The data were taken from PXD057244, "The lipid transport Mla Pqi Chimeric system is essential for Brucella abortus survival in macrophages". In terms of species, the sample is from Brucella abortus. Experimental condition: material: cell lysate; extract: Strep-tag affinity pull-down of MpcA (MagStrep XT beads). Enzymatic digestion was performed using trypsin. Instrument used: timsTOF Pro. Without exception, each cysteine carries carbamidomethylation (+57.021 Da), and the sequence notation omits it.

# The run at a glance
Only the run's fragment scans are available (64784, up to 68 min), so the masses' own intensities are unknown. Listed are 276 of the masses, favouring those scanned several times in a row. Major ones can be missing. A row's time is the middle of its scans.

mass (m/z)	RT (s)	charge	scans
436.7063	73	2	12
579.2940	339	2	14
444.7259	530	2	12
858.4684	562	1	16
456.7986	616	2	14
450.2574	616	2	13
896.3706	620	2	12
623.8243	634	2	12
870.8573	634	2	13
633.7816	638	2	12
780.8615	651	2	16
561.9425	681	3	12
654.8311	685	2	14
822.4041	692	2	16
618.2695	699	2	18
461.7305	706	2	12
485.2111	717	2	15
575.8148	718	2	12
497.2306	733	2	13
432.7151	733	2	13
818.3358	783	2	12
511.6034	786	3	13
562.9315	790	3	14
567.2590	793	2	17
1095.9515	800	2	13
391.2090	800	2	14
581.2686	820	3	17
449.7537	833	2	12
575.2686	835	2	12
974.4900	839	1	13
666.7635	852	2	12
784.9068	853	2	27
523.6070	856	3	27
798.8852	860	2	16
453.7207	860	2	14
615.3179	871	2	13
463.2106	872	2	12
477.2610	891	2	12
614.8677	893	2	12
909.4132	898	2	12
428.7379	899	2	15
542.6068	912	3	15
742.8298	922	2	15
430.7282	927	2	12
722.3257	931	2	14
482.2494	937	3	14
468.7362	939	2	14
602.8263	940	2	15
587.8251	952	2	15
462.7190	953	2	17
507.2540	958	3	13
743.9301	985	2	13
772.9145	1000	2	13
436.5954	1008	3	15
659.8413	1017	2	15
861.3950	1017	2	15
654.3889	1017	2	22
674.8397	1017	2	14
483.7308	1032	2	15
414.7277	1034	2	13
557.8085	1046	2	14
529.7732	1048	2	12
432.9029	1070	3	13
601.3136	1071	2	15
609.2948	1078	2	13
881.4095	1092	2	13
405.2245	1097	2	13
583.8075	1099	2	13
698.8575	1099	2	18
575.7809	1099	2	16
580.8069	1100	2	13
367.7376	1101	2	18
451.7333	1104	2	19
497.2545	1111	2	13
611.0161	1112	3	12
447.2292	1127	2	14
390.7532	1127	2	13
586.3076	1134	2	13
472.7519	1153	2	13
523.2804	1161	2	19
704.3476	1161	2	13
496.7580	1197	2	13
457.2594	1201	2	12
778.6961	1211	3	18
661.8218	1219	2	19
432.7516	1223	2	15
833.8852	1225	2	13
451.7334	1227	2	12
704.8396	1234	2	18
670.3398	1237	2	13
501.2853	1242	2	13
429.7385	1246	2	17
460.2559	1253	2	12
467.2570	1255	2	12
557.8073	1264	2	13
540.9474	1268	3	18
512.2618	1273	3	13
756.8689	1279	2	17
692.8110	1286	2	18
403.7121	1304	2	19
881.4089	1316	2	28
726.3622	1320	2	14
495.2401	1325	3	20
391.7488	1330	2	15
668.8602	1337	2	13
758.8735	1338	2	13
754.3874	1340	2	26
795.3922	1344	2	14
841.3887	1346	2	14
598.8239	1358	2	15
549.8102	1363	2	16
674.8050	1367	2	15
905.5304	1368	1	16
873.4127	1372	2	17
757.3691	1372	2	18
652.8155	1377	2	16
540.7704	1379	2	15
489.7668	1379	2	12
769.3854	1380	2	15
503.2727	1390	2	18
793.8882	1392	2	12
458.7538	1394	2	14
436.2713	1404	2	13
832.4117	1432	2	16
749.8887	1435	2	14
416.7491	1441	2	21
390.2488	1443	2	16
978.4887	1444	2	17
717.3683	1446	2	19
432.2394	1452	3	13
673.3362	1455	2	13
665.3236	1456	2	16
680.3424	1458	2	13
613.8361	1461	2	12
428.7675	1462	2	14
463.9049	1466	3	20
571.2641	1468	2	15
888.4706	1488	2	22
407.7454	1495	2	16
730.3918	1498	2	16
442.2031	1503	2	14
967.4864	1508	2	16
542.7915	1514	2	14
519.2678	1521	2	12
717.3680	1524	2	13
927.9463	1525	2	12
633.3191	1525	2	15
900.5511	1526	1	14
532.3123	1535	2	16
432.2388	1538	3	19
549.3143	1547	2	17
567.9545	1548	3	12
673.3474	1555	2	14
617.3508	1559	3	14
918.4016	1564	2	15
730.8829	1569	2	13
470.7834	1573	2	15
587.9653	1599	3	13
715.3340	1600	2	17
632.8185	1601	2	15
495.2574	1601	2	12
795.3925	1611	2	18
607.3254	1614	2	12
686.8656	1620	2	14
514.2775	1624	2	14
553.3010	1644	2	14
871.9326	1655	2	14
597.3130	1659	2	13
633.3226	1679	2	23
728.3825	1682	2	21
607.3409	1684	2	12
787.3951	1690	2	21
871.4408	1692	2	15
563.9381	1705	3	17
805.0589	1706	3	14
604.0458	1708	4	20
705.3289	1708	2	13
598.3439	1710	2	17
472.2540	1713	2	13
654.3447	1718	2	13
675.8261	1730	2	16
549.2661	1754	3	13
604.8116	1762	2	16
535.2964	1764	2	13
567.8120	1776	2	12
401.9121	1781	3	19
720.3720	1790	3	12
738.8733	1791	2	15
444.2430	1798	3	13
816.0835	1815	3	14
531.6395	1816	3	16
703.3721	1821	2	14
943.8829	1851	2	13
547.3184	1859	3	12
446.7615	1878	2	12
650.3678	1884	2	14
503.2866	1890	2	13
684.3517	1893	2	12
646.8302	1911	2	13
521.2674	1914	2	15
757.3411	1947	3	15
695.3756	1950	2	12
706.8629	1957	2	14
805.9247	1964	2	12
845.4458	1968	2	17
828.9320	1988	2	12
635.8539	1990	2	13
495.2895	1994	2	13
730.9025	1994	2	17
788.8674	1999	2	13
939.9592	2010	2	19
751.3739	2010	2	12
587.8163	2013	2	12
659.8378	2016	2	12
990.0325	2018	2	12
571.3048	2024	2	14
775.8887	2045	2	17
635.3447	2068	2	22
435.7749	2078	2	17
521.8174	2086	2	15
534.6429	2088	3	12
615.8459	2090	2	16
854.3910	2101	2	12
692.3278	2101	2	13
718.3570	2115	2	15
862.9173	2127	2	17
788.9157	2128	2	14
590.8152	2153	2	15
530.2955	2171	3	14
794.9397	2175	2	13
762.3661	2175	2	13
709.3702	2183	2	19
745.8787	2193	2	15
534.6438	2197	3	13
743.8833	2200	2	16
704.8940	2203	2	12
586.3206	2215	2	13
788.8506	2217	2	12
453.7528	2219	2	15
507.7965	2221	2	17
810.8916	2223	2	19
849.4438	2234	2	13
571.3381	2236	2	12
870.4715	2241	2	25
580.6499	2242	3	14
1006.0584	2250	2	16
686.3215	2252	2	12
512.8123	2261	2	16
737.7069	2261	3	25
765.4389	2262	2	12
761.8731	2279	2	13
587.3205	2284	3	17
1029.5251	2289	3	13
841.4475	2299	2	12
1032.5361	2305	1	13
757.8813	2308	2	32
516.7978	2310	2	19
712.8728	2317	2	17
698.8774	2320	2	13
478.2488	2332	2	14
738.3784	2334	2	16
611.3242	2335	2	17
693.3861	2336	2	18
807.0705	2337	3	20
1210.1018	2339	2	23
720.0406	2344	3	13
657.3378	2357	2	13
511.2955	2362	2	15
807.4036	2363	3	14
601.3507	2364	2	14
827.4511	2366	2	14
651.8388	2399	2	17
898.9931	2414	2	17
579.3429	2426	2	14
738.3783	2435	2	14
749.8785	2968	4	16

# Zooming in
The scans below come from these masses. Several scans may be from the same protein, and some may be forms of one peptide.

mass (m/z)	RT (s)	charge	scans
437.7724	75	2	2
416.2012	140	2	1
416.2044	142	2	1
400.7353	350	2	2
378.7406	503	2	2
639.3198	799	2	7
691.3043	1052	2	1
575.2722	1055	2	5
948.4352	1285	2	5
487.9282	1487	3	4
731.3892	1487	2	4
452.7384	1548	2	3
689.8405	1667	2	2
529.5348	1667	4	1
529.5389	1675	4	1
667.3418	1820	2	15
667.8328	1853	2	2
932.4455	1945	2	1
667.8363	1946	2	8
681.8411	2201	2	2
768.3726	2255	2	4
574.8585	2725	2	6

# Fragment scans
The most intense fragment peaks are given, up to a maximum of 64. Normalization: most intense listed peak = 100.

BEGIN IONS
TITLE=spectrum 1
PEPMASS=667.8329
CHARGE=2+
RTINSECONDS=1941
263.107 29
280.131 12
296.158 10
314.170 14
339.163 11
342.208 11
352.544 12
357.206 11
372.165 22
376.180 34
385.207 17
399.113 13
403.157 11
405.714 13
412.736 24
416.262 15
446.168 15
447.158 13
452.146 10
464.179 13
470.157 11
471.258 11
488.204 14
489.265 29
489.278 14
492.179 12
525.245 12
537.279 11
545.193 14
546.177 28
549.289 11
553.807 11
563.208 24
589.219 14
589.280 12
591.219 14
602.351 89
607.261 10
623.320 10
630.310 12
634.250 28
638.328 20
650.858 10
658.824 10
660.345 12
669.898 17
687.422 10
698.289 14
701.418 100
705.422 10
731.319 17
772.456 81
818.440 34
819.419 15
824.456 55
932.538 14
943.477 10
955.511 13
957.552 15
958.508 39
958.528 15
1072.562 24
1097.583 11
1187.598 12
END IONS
Leading candidate: FDN[Deamidated]NAAVLIDNK, 60%; FDNN[Deamidated]AAVLIDNK, 35%
Positional isomers that this scan does not fully resolve.
Assigned peaks (best match):
ion	m/z
b2	263.11
y6-H2O(2+)	342.21
y3	376.18
a4	464.18
y4-H2O	471.26
y4	489.27
b4	492.18
b5-H2O	545.19
b5-NH3	546.18
b5	563.21
y5	602.35
b6	634.25
parent-H2O(2+)	658.82
y6	701.42
y7	772.46
y9	957.55
y10	1072.56
y11	1187.60

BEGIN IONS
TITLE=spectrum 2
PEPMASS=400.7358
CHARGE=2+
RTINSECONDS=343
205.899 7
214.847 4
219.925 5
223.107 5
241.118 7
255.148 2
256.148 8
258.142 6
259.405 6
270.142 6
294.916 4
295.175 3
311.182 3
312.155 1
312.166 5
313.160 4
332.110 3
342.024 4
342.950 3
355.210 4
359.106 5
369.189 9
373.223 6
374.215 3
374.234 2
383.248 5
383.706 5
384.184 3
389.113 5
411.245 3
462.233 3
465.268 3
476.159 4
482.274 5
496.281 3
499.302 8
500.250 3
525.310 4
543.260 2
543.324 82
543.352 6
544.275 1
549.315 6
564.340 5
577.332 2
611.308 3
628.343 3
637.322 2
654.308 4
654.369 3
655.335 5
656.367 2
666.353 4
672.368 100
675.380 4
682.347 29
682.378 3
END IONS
Leading candidate: not identified

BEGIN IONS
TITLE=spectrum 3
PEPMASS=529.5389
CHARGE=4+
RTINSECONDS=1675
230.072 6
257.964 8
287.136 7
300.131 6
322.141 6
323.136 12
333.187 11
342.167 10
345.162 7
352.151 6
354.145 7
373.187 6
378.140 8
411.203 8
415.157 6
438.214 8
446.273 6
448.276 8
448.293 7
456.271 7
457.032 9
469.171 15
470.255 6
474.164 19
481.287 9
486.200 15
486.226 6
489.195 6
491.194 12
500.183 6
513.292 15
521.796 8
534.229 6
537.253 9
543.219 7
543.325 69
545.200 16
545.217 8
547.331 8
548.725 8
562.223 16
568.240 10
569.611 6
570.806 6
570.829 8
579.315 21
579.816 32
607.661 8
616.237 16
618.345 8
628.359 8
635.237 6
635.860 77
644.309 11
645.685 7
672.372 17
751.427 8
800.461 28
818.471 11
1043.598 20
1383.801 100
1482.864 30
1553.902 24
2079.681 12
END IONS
Leading candidate: FDNNAAVLIDNKKEPIGTR, 99%
Assigned peaks:
ion	m/z
internal-NNA	300.13
y3	333.19
internal-DNNA	415.16
y4	446.27
y8-NH3(2+)	456.27
b4-NH3	474.16
b4	491.19
y9-NH3(2+)	513.29
y9(2+)	521.80
a5	534.23
y5	543.33
b5-NH3	545.20
b5	562.22
y10-NH3(2+)	570.81
y10(2+)	579.32
b6-NH3	616.24
y17(3+)	618.35
y11(2+)	635.86
y6	672.37
y7	800.46
y12	1383.80
y13	1482.86
y14	1553.90

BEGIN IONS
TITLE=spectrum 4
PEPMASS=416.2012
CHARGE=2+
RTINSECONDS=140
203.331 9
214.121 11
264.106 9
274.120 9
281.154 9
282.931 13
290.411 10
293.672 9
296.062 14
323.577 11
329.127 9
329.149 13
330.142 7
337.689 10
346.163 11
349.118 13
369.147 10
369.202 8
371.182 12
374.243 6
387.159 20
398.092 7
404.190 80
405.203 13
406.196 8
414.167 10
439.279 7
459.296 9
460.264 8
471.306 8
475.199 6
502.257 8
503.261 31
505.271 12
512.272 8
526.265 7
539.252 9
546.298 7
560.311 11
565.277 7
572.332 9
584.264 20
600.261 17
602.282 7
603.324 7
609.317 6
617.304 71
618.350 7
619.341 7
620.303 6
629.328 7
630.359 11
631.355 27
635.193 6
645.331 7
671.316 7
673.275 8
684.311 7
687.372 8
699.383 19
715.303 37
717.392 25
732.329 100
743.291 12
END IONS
Leading candidate: VDNVGGDR, 99%
Assigned peaks:
ion	m/z
internal-VGG	214.12
b3	329.15
y3-NH3	330.14
y4-NH3	387.16
y4	404.19
y5	503.26
y6	617.30
y7-NH3	715.30
y7	732.33

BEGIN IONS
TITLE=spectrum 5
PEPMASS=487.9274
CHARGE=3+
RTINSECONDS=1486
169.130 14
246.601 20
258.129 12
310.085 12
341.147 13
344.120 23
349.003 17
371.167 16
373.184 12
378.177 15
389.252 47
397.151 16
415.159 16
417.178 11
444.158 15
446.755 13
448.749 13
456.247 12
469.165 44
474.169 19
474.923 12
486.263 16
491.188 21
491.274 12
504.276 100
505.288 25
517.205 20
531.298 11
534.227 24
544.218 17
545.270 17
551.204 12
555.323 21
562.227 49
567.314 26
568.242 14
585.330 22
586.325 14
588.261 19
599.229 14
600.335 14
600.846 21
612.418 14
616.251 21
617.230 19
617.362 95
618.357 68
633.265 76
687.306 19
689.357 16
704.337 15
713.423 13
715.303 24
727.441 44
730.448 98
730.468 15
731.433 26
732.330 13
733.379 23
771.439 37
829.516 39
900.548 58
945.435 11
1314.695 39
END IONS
Against scan 3, the neutral mass is about 653.37 Da lighter. Shared peaks include scan 3's b4 and b5. Moved by the same mass: scan 3's y12 to 730.45 (y6 here), y13 to 829.52 (y7 here), y14 to 900.55 (y8 here).
Leading candidate: FDNNAAVLIDNKK, 99%
Assigned peaks:
ion	m/z
internal-DNN	344.12
internal-NNAA	371.17
y3	389.25
internal-DNNA	415.16
internal-LIDN	456.25
b4-NH3	474.17
y4-H2O	486.26
b4	491.19
y4	504.28
a5	534.23
b5-H2O	544.22
b5	562.23
y11(2+)	600.34
y5	617.36
b6	633.27
a7	704.34
y6-NH3	713.42
b7-NH3	715.30
y6	730.45
b7	732.33
y7	829.52
y8	900.55
y12	1314.70

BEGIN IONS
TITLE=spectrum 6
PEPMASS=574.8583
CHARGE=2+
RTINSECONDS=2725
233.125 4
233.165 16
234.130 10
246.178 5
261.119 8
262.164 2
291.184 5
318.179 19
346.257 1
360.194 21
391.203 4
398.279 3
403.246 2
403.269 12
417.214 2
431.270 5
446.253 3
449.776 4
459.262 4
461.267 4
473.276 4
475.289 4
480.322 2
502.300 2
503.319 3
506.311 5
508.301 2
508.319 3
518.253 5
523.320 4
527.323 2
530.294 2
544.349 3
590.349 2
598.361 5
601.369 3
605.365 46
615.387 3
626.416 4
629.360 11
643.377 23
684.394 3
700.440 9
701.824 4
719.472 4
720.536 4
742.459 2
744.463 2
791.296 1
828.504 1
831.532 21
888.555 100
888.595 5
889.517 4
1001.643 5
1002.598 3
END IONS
Leading candidate: FLGLLPYVVK, 99%
Assigned peaks:
ion	m/z
a2	233.17
y2	246.18
b3	318.18
internal-PYV	360.19
a4	403.27
b4	431.27
internal-PYVV	459.26
internal-LPYV	473.28
y4	508.32
b5	544.35
y5	605.37
y7	831.53
y8	888.56
y9	1001.64
b9	1002.60

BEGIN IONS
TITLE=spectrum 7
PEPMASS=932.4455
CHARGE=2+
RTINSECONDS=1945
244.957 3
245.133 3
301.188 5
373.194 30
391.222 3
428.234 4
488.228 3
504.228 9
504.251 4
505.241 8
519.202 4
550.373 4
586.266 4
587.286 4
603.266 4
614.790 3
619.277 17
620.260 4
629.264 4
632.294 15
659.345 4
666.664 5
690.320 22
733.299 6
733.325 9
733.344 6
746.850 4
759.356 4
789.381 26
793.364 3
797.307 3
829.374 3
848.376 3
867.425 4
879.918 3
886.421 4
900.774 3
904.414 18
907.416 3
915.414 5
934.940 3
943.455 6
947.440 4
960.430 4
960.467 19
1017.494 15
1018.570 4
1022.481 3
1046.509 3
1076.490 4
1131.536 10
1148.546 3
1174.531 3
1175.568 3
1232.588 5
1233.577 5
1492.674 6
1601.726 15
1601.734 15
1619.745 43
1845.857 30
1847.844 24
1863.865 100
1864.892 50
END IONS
Leading candidate: MIQMQTNLDVADNSGAR, 90%
Assigned peaks:
ion	m/z
b2	245.13
b3	373.19
b4	504.23
y5	504.25
y6	619.28
b5	632.29
y7	690.32
b6	733.34
y8	789.38
b7-H2O	829.37
y9	904.41
b8-NH3	943.46
b8	960.47
y10	1017.49
y11	1131.54
y12	1232.59
y15-H2O	1601.73
y15	1619.75
parent	1863.87

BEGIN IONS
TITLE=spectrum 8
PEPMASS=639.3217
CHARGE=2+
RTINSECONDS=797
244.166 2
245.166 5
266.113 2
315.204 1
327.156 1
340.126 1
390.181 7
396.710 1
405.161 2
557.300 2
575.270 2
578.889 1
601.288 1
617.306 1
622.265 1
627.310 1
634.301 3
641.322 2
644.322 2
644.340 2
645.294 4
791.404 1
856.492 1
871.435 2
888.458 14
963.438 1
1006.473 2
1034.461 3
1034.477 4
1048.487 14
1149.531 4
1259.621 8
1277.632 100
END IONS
Leading candidate: KTCPFSGANAPK, 99%
Assigned peaks:
ion	m/z
y2	244.17
y3	315.20
b3	390.18
internal-CPF	405.16
y6	557.30
y11(2+)	575.27
y7-NH3	627.31
b5	634.30
y7	644.34
y8	791.40
y9-NH3	871.44
y9	888.46
b9	963.44
a10	1006.47
b10	1034.48
y10	1048.49
y11	1149.53
parent	1277.63

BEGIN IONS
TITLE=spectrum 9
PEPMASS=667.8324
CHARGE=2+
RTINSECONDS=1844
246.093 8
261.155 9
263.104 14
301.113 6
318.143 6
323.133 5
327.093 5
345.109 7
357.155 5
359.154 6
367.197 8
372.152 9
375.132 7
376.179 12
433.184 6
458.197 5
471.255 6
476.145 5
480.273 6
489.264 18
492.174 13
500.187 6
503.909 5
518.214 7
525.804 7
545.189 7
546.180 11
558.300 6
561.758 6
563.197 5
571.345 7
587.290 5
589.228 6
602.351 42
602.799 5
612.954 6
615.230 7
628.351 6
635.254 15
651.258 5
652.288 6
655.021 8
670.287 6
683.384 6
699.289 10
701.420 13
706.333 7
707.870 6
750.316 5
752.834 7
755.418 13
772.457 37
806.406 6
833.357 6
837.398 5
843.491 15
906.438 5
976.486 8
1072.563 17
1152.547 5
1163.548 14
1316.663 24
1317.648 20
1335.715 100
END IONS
Leading candidate: FDN[Deamidated]NAAVLIDNK, 55%; FDNN[Deamidated]AAVLIDNK, 40%
Positional isomers that this scan does not fully resolve.
Assigned peaks (best match):
ion	m/z
y2	261.16
b2	263.10
internal-N[Deamidated]NA	301.11
y3-NH3	359.15
internal-N[Deamidated]NAA	372.15
y3	376.18
y4-H2O	471.26
y4	489.26
b4	492.17
b5-H2O	545.19
b5-NH3	546.18
y5	602.35
y6	701.42
y7-NH3	755.42
y7	772.46
y8	843.49
y10	1072.56

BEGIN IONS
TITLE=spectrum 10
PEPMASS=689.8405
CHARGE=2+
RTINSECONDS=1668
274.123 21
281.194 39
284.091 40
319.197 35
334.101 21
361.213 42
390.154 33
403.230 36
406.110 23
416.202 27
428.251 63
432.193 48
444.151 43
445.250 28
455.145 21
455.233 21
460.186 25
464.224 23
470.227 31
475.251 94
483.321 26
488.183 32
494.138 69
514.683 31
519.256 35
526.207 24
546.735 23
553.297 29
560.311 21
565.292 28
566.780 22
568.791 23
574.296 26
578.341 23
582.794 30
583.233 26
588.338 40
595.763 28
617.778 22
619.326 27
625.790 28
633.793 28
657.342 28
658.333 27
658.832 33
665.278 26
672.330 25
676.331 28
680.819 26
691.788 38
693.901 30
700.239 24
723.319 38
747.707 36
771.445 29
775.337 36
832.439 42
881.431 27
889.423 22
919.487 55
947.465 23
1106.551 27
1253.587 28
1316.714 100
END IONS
Leading candidate: LCDAM[Oxidation]IAIAGEAK, 90%
Assigned peaks:
ion	m/z
b2	274.12
a4	432.19
b4	460.19
y5	475.25
y6	588.34
y9	919.49

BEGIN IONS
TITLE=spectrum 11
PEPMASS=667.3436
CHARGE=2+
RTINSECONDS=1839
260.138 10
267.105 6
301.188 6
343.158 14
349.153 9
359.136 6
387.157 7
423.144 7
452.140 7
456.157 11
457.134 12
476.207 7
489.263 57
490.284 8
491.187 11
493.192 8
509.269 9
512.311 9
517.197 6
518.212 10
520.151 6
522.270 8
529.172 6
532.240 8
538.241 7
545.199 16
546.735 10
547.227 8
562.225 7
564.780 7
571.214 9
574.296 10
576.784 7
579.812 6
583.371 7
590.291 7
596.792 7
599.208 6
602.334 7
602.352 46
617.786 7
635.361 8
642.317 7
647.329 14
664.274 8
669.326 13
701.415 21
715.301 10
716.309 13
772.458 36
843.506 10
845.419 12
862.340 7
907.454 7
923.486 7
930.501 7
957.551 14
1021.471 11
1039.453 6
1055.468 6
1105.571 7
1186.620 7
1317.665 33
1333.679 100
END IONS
Compared with scan 5, this peptide measures about 128.09 Da lighter. The peaks in common include scan 5's b4 and b5. Shifted by that mass: that scan's y5 to 489.26 (y4 here), y6 to 602.35 (y5 here), y7 to 701.42 (y6 here), y8 to 772.46 (y7 here), y12 to 1186.62 (y11 here).
Leading candidate: FDNNAAVLIDNK, 99%
Assigned peaks:
ion	m/z
a3	349.15
b3-H2O	359.14
y4	489.26
b4	491.19
b5-NH3	545.20
b5	562.23
y5	602.35
y6	701.42
b7-NH3	715.30
y7	772.46
y8	843.51
b8	845.42
y9	957.55
y11	1186.62
parent	1333.68

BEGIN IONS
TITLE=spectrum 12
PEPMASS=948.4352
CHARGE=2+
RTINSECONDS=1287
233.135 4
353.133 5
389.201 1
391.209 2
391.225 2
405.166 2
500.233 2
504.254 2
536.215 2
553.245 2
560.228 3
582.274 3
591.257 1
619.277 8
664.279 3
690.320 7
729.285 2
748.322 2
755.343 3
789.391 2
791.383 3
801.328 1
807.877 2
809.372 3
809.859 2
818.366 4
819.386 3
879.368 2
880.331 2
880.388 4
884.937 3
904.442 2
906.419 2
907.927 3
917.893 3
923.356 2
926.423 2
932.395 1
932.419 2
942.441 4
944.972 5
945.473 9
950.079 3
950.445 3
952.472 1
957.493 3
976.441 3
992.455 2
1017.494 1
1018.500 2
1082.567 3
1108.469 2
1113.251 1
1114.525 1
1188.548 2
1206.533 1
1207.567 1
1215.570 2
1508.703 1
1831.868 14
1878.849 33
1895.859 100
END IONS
Against scan 7, this peptide measures about 31.98 Da heavier. The peaks in common include scan 7's y5, y6, y7, y8 and y10. Shifted by that mass: scan 7's b4 to 536.22, b5 to 664.28, b8 to 992.46.
Leading candidate: M[Oxidation]IQM[Oxidation]QTNLDVADNSGAR, 99%
Assigned peaks:
ion	m/z
a2	233.14
y5	504.25
b4	536.22
y6	619.28
b5	664.28
y7	690.32
y8	789.39
y15-H2O(2+)	809.37
y15-NH3(2+)	809.86
y15(2+)	818.37
b7	879.37
b8	992.46
y10	1017.49
y11-NH3	1114.53
b10-H2O	1188.55
b10	1206.53
y12-NH3	1215.57
parent	1895.86

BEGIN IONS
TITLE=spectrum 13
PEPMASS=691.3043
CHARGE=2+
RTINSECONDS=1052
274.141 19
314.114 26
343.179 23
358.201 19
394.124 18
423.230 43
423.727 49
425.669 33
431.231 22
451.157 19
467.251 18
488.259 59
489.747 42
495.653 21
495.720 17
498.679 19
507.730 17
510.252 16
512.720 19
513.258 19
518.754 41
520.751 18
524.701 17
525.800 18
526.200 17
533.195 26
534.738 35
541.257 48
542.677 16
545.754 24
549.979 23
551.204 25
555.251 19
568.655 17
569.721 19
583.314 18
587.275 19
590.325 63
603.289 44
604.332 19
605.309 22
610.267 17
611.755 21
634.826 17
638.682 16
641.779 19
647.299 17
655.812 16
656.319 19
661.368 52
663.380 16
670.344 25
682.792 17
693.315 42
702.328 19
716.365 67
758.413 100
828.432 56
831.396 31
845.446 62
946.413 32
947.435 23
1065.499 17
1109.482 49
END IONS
Leading candidate: SGQYDDLDGAANR, 99%
Assigned peaks:
ion	m/z
y3-NH3	343.18
internal-YDD	394.12
y4	431.23
y5	488.26
b5-H2O	533.20
b5	551.20
y10(2+)	555.25
y6	603.29
y11-H2O(2+)	610.27
parent-NH3(2+)	682.79
y7	716.37
y8	831.40
y9	946.41
y10	1109.48

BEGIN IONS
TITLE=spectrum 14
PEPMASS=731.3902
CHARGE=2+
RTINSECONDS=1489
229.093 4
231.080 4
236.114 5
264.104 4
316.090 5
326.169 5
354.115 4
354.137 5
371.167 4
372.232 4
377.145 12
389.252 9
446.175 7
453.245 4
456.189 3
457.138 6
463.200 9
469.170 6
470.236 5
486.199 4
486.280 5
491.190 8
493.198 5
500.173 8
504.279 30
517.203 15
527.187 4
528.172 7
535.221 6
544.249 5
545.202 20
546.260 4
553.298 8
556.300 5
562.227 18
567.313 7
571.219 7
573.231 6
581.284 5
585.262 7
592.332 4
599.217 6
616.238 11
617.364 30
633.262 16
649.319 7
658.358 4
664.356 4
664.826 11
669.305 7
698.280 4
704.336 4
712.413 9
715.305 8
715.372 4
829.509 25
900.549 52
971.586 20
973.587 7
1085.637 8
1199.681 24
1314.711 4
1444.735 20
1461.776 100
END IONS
Same neutral mass as scan 5, at another charge and at about the same time. Recurring here: that scan's b5, b6, y3, y4, y5, y7, y8 and y12.
Leading candidate: FDNNAAVLIDNKK, 99%
Assigned peaks:
ion	m/z
internal-NN	229.09
internal-NNAA	371.17
b3	377.15
y3	389.25
b4	491.19
y4	504.28
b5-NH3	545.20
b5	562.23
b6-NH3	616.24
y5	617.36
b6	633.26
b12-H2O(2+)	649.32
b7-NH3	715.31
y7	829.51
y8	900.55
y9	971.59
y10	1085.64
y11	1199.68
y12	1314.71
parent	1461.78

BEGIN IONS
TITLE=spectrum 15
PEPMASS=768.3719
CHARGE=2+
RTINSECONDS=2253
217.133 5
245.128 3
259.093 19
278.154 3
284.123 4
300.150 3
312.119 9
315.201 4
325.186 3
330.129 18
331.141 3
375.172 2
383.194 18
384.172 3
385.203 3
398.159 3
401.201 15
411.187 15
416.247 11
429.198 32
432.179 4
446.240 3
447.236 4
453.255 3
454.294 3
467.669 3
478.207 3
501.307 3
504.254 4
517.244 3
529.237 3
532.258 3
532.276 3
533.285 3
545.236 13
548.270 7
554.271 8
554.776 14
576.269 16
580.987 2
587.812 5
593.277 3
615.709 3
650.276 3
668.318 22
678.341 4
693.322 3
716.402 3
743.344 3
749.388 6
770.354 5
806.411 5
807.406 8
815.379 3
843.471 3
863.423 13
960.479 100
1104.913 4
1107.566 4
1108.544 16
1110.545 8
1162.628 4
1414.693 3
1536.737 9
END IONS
Leading candidate: EEAVFPGGAFDPTAK, 99%
Assigned peaks:
ion	m/z
internal-FP-CO	217.13
internal-FP	245.13
b2	259.09
b3-H2O	312.12
b3	330.13
a4	401.20
b4-H2O	411.19
y4	416.25
b4	429.20
internal-PGGAFD	545.24
a5	548.27
y11(2+)	554.27
b5	576.27
y6	678.34
y7	749.39
y8	806.41
y9	863.42
y10	960.48
y11	1107.57

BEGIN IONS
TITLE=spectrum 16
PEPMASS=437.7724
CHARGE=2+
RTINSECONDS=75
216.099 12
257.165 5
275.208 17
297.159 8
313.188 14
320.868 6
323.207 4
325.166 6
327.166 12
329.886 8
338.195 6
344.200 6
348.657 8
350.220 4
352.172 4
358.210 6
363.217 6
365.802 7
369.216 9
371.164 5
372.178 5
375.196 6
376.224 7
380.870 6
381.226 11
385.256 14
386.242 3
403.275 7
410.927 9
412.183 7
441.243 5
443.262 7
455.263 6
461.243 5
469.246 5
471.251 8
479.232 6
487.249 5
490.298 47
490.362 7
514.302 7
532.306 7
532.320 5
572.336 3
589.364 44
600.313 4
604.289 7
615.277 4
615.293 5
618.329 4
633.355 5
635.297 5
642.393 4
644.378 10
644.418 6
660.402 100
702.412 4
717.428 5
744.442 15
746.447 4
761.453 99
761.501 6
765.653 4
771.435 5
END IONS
Leading candidate: ITAVSQKK, 99%
Assigned peaks:
ion	m/z
internal-SQ	216.10
y2	275.21
y7(2+)	381.23
y3-H2O	385.26
y3-NH3	386.24
internal-VSQK	443.26
y4	490.30
y5-NH3	572.34
y5	589.36
y6-H2O	642.39
y6	660.40
y7	761.45

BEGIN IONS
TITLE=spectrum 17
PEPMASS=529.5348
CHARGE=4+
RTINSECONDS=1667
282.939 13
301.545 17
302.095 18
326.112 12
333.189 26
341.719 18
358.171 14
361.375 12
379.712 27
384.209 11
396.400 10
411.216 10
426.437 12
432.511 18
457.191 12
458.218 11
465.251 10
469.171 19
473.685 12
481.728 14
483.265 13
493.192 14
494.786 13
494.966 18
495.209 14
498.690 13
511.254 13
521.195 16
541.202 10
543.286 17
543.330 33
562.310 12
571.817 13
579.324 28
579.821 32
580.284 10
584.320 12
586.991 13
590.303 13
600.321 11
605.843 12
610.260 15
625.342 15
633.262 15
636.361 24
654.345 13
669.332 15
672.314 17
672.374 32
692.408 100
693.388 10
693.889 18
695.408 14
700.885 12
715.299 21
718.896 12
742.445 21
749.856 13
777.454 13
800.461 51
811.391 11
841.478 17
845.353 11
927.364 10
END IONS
The same precursor as scan 3 and at about the same time. Recurring here: scan 3's y3, y5, y6, y7 and y10(2+).
Leading candidate: FDNNAAVLIDNKKEPIGTR, 90%
Assigned peaks:
ion	m/z
y3	333.19
y13(3+)	494.97
y5	543.33
y10(2+)	579.32
y10(2+) M+1	579.82
b6	633.26
y6	672.37
y12(2+)	692.41
b7-NH3	715.30
y14(2+)	777.45
y7	800.46

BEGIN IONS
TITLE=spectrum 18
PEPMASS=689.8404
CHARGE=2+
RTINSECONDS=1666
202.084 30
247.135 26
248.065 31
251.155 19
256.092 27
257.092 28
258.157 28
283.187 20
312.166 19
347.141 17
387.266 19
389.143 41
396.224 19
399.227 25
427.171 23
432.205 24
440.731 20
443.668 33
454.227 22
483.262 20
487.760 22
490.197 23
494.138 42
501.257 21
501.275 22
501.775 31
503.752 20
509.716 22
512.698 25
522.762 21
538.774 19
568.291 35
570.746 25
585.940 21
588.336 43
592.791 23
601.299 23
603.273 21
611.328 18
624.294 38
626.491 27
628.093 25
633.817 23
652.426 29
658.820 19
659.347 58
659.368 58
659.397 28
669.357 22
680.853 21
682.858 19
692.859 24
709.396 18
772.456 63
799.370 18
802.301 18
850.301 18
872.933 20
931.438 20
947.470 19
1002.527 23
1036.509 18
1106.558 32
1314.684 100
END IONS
Leading candidate: LCDAM[Oxidation]IAIAGEAK, 90%
Assigned peaks:
ion	m/z
b3	389.14
y6	588.34
y12-H2O(2+)	624.29
y7	659.37
y8	772.46

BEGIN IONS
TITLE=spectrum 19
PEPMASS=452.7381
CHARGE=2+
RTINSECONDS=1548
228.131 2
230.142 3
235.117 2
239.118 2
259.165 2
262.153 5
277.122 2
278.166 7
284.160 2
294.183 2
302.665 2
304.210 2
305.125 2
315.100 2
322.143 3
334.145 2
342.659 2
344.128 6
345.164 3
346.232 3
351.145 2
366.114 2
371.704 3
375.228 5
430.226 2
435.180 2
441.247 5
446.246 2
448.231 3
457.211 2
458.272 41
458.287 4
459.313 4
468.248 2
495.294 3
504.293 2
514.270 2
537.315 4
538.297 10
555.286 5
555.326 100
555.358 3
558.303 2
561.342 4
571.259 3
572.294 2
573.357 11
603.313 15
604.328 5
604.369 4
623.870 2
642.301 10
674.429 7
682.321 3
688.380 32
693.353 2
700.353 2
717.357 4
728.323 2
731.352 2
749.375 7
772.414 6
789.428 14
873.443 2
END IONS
Leading candidate: YWPPVSR, 90%
Assigned peaks:
ion	m/z
y2	262.15
y5(2+)	278.17
internal-PVS	284.16
internal-PPV	294.18
y4-NH3	441.25
y4	458.27
y5-H2O	537.32
y5-NH3	538.30
y5	555.33

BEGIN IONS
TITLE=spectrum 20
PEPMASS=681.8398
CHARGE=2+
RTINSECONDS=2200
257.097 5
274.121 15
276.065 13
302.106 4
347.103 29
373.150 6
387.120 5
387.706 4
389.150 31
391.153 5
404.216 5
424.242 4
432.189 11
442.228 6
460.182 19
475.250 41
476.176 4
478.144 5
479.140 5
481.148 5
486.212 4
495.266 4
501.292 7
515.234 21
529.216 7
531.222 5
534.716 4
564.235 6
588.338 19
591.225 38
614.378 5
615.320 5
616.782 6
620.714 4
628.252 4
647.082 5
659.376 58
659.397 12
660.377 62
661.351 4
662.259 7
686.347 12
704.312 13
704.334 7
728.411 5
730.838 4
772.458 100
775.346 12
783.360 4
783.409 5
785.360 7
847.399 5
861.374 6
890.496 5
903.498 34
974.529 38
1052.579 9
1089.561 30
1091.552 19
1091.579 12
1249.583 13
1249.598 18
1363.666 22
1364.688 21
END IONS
Against scan 18, the neutral mass is about 16.00 Da lighter. Recurring here: that scan's b3, y6, y7 and y8.
Leading candidate: LCDAMIAIAGEAK, 99%
Assigned peaks:
ion	m/z
b2	274.12
internal-CD	276.07
internal-CDA	347.10
b3	389.15
y4	404.22
a4	432.19
b4	460.18
y5	475.25
internal-CDAM	478.14
y6	588.34
b5	591.23
y12-NH3(2+)	616.78
y7	659.38
b6	704.31
y8	772.46
b7	775.35
y9	903.50
y10	974.53
y11	1089.56
y12	1249.60

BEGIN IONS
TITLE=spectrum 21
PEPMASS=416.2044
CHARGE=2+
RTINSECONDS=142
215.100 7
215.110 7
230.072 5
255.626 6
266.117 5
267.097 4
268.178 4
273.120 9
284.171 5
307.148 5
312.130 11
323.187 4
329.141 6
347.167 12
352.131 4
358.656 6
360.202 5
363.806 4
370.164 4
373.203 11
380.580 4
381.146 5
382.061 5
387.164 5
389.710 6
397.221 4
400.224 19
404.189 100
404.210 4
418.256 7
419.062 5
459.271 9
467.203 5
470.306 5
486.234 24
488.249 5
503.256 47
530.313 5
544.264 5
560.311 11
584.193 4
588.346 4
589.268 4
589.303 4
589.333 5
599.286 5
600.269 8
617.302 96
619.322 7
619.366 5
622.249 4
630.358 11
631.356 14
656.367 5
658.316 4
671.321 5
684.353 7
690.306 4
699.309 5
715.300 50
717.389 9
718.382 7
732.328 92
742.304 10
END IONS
Same precursor as scan 4 and at about the same time. The peaks in common include that scan's b3, y4, y5, y6 and y7.
Leading candidate: VDNVGGDR, 99%
Assigned peaks:
ion	m/z
b2	215.10
y2-NH3	273.12
b3	329.14
y3	347.17
y4-NH3	387.16
y4	404.19
y5-NH3	486.23
y5	503.26
y6-H2O	599.29
y6-NH3	600.27
y6	617.30
y7-NH3	715.30
y7	732.33

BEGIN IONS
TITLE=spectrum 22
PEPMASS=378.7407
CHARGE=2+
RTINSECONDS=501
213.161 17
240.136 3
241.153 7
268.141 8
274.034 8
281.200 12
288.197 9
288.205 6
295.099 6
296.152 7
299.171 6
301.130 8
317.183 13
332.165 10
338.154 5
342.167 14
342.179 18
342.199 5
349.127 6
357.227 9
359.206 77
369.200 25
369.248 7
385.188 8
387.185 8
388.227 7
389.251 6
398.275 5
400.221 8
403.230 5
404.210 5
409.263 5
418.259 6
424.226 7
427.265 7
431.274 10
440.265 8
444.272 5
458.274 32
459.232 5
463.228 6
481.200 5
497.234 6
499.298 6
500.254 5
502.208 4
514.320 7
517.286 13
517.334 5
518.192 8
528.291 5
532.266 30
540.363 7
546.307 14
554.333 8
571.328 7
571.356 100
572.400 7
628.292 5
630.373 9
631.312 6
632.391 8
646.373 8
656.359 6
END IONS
Leading candidate: GKIVPSR, 85%
Assigned peaks:
ion	m/z
b3-H2O	281.20
y3-NH3	342.18
y3	359.21
b4	398.28
y4-H2O	440.27
y4	458.27
y5-NH3	554.33
y5	571.36

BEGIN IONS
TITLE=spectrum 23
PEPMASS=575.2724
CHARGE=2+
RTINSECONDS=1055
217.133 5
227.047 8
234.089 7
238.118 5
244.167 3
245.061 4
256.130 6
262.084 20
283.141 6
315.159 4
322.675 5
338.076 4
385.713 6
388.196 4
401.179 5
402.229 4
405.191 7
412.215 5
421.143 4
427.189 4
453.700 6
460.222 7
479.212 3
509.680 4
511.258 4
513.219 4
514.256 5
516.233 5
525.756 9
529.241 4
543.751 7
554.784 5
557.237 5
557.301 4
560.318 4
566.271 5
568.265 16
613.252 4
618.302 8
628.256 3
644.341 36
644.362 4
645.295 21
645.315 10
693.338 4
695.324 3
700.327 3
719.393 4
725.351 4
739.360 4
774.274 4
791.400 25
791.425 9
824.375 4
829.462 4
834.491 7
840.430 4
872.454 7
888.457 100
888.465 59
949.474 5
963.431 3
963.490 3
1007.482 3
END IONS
Compared with scan 8, this peptide measures about 128.10 Da lighter. Shared peaks include that scan's y2, y6, y7, y8 and y9. Shifted by that mass: that scan's b3 to 262.08 (b2 here).
Leading candidate: TCPFSGANAPK, 99%
Assigned peaks:
ion	m/z
a2	234.09
y2	244.17
b2	262.08
internal-NAP	283.14
y7(2+)	322.68
y4-NH3	412.22
internal-PFSGA	460.22
y10-NH3(2+)	516.23
y6	557.30
parent-H2O(2+)	566.27
y7	644.34
y8	791.40
y9	888.46

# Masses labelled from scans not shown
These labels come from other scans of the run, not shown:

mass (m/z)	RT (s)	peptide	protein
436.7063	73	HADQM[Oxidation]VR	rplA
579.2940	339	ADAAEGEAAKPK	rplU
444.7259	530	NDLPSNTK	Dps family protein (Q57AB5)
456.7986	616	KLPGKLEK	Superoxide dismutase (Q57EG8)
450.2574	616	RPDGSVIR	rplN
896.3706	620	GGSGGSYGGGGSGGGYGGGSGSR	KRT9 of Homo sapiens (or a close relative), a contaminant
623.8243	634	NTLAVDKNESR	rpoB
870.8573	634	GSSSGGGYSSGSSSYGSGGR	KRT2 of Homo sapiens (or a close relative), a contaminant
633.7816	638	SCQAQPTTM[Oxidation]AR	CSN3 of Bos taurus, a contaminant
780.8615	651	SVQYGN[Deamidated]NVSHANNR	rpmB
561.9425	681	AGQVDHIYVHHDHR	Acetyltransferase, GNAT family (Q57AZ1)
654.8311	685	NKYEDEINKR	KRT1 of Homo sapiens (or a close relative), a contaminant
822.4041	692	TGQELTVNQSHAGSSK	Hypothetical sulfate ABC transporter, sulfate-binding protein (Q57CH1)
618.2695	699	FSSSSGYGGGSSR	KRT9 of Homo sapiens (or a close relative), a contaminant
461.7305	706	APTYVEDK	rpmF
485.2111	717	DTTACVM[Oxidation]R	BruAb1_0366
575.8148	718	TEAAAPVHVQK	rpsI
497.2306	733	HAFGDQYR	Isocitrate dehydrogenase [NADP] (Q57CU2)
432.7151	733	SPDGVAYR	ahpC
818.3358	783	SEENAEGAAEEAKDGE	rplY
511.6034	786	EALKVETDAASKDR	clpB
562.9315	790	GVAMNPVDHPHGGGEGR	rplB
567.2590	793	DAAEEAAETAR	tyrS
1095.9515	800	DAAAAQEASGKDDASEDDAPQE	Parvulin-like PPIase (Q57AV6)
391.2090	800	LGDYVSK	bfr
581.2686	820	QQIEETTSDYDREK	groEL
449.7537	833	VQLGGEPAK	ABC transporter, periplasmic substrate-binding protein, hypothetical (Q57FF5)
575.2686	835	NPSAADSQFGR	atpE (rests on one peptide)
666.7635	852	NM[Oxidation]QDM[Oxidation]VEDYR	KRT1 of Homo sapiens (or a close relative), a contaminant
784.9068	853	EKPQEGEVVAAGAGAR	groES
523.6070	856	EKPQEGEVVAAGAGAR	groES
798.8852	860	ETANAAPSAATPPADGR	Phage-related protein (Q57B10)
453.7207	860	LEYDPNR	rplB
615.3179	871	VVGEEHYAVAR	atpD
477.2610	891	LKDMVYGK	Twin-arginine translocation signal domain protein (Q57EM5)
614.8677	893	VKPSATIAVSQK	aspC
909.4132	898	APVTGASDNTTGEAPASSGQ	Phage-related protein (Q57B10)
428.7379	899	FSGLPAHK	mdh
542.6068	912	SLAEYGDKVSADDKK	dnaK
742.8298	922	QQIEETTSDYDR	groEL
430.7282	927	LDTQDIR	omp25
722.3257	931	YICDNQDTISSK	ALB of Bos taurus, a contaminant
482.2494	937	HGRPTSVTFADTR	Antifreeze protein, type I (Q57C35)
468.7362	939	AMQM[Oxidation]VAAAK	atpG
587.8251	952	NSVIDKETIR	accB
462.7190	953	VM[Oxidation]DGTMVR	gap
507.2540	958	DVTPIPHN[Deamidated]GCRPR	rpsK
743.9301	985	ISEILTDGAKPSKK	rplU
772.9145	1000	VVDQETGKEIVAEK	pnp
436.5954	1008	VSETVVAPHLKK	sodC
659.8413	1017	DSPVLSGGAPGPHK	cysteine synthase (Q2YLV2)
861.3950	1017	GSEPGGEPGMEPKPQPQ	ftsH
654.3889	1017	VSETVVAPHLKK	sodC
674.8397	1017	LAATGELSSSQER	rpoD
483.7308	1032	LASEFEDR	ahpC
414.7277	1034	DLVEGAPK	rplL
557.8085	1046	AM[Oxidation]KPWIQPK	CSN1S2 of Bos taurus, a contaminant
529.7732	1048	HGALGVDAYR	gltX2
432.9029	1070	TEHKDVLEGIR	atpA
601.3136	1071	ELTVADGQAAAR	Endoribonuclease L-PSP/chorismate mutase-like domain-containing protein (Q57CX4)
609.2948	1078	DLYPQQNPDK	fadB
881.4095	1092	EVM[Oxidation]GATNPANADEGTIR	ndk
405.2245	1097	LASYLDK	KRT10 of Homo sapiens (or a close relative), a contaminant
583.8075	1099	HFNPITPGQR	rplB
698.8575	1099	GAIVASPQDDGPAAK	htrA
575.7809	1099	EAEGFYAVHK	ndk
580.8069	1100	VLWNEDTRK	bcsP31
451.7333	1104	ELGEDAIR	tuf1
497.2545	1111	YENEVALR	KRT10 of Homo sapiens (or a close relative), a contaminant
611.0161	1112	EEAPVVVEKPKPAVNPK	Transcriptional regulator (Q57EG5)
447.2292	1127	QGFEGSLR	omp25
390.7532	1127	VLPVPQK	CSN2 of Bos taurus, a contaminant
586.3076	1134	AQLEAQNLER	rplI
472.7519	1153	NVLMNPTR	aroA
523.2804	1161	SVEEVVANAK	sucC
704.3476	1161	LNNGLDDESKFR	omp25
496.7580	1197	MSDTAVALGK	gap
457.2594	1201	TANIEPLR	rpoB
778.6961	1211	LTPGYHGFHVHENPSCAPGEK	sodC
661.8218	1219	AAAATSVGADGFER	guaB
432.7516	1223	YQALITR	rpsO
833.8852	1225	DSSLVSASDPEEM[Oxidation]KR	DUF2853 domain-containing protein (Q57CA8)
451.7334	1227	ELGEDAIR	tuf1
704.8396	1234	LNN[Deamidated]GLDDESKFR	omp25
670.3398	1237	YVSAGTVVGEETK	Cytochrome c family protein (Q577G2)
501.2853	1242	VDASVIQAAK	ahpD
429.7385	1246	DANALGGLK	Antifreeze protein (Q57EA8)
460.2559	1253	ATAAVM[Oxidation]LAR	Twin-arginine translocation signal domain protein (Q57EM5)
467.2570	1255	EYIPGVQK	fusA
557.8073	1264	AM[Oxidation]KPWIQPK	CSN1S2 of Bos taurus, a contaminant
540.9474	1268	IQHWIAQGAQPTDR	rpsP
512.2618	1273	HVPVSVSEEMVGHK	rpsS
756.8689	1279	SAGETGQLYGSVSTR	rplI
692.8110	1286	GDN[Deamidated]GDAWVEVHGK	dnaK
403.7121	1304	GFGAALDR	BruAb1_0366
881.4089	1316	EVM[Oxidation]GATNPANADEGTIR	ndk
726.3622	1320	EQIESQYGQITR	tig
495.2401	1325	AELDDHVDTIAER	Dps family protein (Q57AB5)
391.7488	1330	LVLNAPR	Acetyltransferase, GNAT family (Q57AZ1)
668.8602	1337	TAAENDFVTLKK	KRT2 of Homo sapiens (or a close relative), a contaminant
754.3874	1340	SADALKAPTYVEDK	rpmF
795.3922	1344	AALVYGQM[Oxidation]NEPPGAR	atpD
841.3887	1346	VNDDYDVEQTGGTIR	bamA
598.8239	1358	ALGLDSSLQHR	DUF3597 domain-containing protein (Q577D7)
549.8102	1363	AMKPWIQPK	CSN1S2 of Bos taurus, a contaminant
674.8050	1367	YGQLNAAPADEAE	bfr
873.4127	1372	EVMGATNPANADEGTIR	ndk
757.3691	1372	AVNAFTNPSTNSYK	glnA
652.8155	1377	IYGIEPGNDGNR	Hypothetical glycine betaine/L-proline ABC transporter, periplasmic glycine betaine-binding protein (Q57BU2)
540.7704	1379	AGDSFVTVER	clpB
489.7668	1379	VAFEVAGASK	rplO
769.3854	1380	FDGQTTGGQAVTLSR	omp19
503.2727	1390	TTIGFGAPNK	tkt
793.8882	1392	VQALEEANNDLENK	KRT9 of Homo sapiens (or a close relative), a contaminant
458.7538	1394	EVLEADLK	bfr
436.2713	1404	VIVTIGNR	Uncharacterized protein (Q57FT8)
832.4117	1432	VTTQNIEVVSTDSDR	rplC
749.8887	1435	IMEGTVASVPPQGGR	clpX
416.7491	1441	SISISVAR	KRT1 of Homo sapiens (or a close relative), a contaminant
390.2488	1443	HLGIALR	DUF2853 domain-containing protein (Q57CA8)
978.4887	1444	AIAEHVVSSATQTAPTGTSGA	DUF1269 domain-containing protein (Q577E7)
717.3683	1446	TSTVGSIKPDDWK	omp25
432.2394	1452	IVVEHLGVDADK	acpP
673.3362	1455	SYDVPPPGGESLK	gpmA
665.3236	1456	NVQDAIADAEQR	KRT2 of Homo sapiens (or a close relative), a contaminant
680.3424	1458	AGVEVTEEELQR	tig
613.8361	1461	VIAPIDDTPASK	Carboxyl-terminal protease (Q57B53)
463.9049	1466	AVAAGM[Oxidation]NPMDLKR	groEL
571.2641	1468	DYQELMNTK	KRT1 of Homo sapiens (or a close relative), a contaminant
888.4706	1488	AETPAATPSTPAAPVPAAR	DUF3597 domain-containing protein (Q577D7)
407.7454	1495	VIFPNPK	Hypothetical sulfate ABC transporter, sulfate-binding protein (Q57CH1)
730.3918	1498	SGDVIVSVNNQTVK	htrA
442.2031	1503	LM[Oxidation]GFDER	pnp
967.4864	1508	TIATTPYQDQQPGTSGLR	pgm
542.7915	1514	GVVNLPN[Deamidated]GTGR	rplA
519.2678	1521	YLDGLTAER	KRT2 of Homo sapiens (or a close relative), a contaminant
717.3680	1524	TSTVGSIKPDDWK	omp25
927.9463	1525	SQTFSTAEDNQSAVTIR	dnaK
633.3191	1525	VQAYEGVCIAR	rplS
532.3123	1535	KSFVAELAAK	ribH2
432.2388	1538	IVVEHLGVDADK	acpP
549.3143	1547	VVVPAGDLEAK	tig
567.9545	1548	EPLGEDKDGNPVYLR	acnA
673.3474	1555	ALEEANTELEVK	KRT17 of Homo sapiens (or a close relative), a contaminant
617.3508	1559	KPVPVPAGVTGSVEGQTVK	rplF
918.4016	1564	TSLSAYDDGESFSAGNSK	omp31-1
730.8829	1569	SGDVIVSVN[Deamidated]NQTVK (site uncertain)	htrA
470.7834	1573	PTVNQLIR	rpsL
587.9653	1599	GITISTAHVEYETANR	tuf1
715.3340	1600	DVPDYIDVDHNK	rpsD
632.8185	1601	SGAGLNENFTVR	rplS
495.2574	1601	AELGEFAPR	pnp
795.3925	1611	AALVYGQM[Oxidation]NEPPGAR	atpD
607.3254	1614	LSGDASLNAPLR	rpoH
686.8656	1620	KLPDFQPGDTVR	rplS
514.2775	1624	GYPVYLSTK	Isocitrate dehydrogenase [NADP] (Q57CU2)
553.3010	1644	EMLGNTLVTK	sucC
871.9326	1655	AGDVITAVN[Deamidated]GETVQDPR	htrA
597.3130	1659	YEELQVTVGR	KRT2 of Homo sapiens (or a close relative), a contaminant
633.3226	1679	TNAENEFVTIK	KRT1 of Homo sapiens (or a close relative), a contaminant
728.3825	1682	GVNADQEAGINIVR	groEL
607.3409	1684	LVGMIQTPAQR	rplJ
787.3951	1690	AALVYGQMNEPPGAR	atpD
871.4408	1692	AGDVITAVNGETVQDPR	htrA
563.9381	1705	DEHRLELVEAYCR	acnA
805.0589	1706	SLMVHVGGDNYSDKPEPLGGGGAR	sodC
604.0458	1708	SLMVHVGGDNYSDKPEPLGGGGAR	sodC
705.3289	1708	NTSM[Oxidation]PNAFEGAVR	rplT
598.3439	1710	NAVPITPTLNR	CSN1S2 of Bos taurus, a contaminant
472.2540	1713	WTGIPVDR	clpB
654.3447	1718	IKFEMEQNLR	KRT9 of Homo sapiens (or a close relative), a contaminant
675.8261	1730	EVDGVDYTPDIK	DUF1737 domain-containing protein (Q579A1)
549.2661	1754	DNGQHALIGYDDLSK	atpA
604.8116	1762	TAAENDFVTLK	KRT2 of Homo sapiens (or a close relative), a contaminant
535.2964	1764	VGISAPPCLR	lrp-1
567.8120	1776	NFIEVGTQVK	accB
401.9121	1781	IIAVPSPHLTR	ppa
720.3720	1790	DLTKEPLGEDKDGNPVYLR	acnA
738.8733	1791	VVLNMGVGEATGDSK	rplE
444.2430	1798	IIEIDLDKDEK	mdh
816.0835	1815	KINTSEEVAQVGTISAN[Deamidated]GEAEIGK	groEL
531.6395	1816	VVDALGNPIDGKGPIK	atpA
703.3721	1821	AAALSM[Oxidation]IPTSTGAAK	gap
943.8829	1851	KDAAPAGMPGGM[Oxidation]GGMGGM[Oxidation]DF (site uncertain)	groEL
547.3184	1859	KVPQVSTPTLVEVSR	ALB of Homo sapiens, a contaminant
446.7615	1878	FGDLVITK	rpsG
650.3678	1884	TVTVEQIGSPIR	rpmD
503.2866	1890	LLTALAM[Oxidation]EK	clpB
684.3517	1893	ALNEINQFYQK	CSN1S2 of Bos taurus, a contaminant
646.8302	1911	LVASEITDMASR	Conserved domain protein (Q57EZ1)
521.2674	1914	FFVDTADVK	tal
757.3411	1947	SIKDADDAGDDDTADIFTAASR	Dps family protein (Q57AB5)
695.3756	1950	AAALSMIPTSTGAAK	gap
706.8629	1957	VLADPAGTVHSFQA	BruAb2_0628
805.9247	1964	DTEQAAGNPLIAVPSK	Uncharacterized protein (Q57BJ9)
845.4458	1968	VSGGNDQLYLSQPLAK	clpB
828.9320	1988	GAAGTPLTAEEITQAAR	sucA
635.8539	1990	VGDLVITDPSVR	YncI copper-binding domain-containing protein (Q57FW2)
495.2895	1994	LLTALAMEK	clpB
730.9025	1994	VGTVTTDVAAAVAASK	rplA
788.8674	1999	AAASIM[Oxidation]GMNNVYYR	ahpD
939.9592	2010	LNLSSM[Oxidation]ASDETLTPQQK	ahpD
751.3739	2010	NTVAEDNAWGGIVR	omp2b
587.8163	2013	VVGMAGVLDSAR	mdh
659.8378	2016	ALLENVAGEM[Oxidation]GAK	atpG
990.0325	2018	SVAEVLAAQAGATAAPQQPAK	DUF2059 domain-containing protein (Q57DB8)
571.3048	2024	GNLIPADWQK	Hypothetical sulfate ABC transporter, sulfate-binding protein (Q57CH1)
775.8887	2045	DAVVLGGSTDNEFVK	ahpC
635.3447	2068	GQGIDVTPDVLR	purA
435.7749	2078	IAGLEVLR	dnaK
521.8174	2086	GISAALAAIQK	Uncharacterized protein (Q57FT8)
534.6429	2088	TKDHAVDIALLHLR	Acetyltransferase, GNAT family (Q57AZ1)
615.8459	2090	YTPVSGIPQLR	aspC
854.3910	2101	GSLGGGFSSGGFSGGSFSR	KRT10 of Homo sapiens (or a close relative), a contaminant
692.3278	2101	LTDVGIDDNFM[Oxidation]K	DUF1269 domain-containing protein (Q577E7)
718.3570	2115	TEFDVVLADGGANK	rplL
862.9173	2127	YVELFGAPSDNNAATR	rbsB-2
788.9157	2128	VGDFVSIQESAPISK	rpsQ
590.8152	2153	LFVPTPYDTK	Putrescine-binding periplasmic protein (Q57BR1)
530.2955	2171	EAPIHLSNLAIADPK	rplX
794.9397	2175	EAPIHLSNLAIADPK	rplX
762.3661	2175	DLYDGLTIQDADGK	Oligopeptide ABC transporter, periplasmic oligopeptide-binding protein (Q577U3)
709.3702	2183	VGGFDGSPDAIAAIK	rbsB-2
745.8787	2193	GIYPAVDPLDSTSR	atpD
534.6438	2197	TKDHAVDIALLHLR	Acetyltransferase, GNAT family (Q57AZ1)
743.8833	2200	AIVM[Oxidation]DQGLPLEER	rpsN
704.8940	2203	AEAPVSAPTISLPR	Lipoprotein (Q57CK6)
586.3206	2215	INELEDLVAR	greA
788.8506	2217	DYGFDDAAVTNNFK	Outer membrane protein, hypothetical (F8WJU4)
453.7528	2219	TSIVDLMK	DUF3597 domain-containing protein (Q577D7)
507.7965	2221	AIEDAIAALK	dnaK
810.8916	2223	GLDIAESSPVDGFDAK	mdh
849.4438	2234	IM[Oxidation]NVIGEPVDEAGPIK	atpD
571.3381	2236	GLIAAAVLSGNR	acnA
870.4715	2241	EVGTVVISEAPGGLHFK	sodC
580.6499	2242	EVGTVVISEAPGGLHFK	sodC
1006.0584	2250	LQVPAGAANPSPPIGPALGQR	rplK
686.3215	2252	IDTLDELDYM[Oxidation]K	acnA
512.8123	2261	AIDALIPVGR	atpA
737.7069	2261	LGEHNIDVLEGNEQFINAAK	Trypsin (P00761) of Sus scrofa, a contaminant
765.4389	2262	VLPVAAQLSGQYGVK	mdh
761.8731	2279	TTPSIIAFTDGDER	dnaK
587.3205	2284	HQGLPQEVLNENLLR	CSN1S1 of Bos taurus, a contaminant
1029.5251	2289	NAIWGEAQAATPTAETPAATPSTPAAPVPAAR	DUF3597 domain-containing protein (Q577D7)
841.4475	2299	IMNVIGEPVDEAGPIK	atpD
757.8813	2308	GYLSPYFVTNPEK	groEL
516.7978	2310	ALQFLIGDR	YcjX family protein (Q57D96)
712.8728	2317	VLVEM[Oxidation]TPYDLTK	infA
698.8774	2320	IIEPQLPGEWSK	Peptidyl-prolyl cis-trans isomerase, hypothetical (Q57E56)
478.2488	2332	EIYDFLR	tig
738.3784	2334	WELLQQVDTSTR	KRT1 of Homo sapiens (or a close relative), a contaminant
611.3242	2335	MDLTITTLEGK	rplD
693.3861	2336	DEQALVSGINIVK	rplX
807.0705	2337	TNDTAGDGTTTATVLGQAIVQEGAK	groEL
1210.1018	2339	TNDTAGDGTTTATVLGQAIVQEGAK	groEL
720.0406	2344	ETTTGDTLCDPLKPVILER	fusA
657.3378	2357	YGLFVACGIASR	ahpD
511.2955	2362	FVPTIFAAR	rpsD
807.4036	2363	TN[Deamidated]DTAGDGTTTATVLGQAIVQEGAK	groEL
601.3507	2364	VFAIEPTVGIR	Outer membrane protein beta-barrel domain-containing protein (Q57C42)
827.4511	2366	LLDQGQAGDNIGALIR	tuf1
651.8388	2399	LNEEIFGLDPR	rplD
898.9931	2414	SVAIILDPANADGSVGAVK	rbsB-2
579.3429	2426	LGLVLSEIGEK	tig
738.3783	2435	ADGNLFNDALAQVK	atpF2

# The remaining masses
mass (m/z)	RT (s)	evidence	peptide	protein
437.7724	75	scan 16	ITAVSQKK	rpsR
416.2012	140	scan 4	VDNVGGDR	gcvP
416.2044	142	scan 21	VDNVGGDR	gcvP
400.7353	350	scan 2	no label	-
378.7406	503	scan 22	GKIVPSR	rpsR
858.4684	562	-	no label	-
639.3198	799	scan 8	KTCPFSGANAPK	rpsR
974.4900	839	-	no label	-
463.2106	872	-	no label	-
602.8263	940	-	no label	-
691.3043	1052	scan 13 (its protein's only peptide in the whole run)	SGQYDDLDGAANR	ccoS (rests on one peptide)
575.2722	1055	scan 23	TCPFSGANAPK	rpsR
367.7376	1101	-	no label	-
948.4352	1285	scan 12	M[Oxidation]IQM[Oxidation]QTNLDVADNSGAR	rplN
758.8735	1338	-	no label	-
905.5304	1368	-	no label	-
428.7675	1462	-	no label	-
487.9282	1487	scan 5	FDNNAAVLIDNKK	rplN
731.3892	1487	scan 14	FDNNAAVLIDNKK	rplN
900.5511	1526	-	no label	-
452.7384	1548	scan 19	YWPPVSR	gcvP
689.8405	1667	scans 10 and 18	LCDAM[Oxidation]IAIAGEAK	gcvP
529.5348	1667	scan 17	FDNNAAVLIDNKKEPIGTR	rplN
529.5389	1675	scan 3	FDNNAAVLIDNKKEPIGTR	rplN
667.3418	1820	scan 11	FDNNAAVLIDNK	rplN
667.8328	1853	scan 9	FDN[Deamidated]NAAVLIDNK (site uncertain)	rplN
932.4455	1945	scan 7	MIQMQTNLDVADNSGAR	rplN
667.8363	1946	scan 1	FDN[Deamidated]NAAVLIDNK (site uncertain)	rplN
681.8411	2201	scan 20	LCDAMIAIAGEAK	gcvP
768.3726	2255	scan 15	EEAVFPGGAFDPTAK	gcvP
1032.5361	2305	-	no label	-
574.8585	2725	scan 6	FLGLLPYVVK	rpsR
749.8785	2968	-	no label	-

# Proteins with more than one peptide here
- Scans 1, 3, 5, 7, 9, 11, 12, 14 and 17: 4 peptides of Large ribosomal subunit protein uL14 (rplN, Q57CR8). These scans cover residues 1-17 and 79-97 of its 122 residues.
- Scans 4, 10, 15, 18, 19, 20 and 21: 4 peptides of Glycine dehydrogenase (decarboxylating) (gcvP, P62920). These scans cover residues 842-854 and 890-919 of its 932 residues.
- Scans 6, 8, 16, 22 and 23: 5 peptides of Small ribosomal subunit protein bS18 (rpsR, Q57ER3). These scans cover residues 18-29, 46-60 and 73-82 of its 82 residues.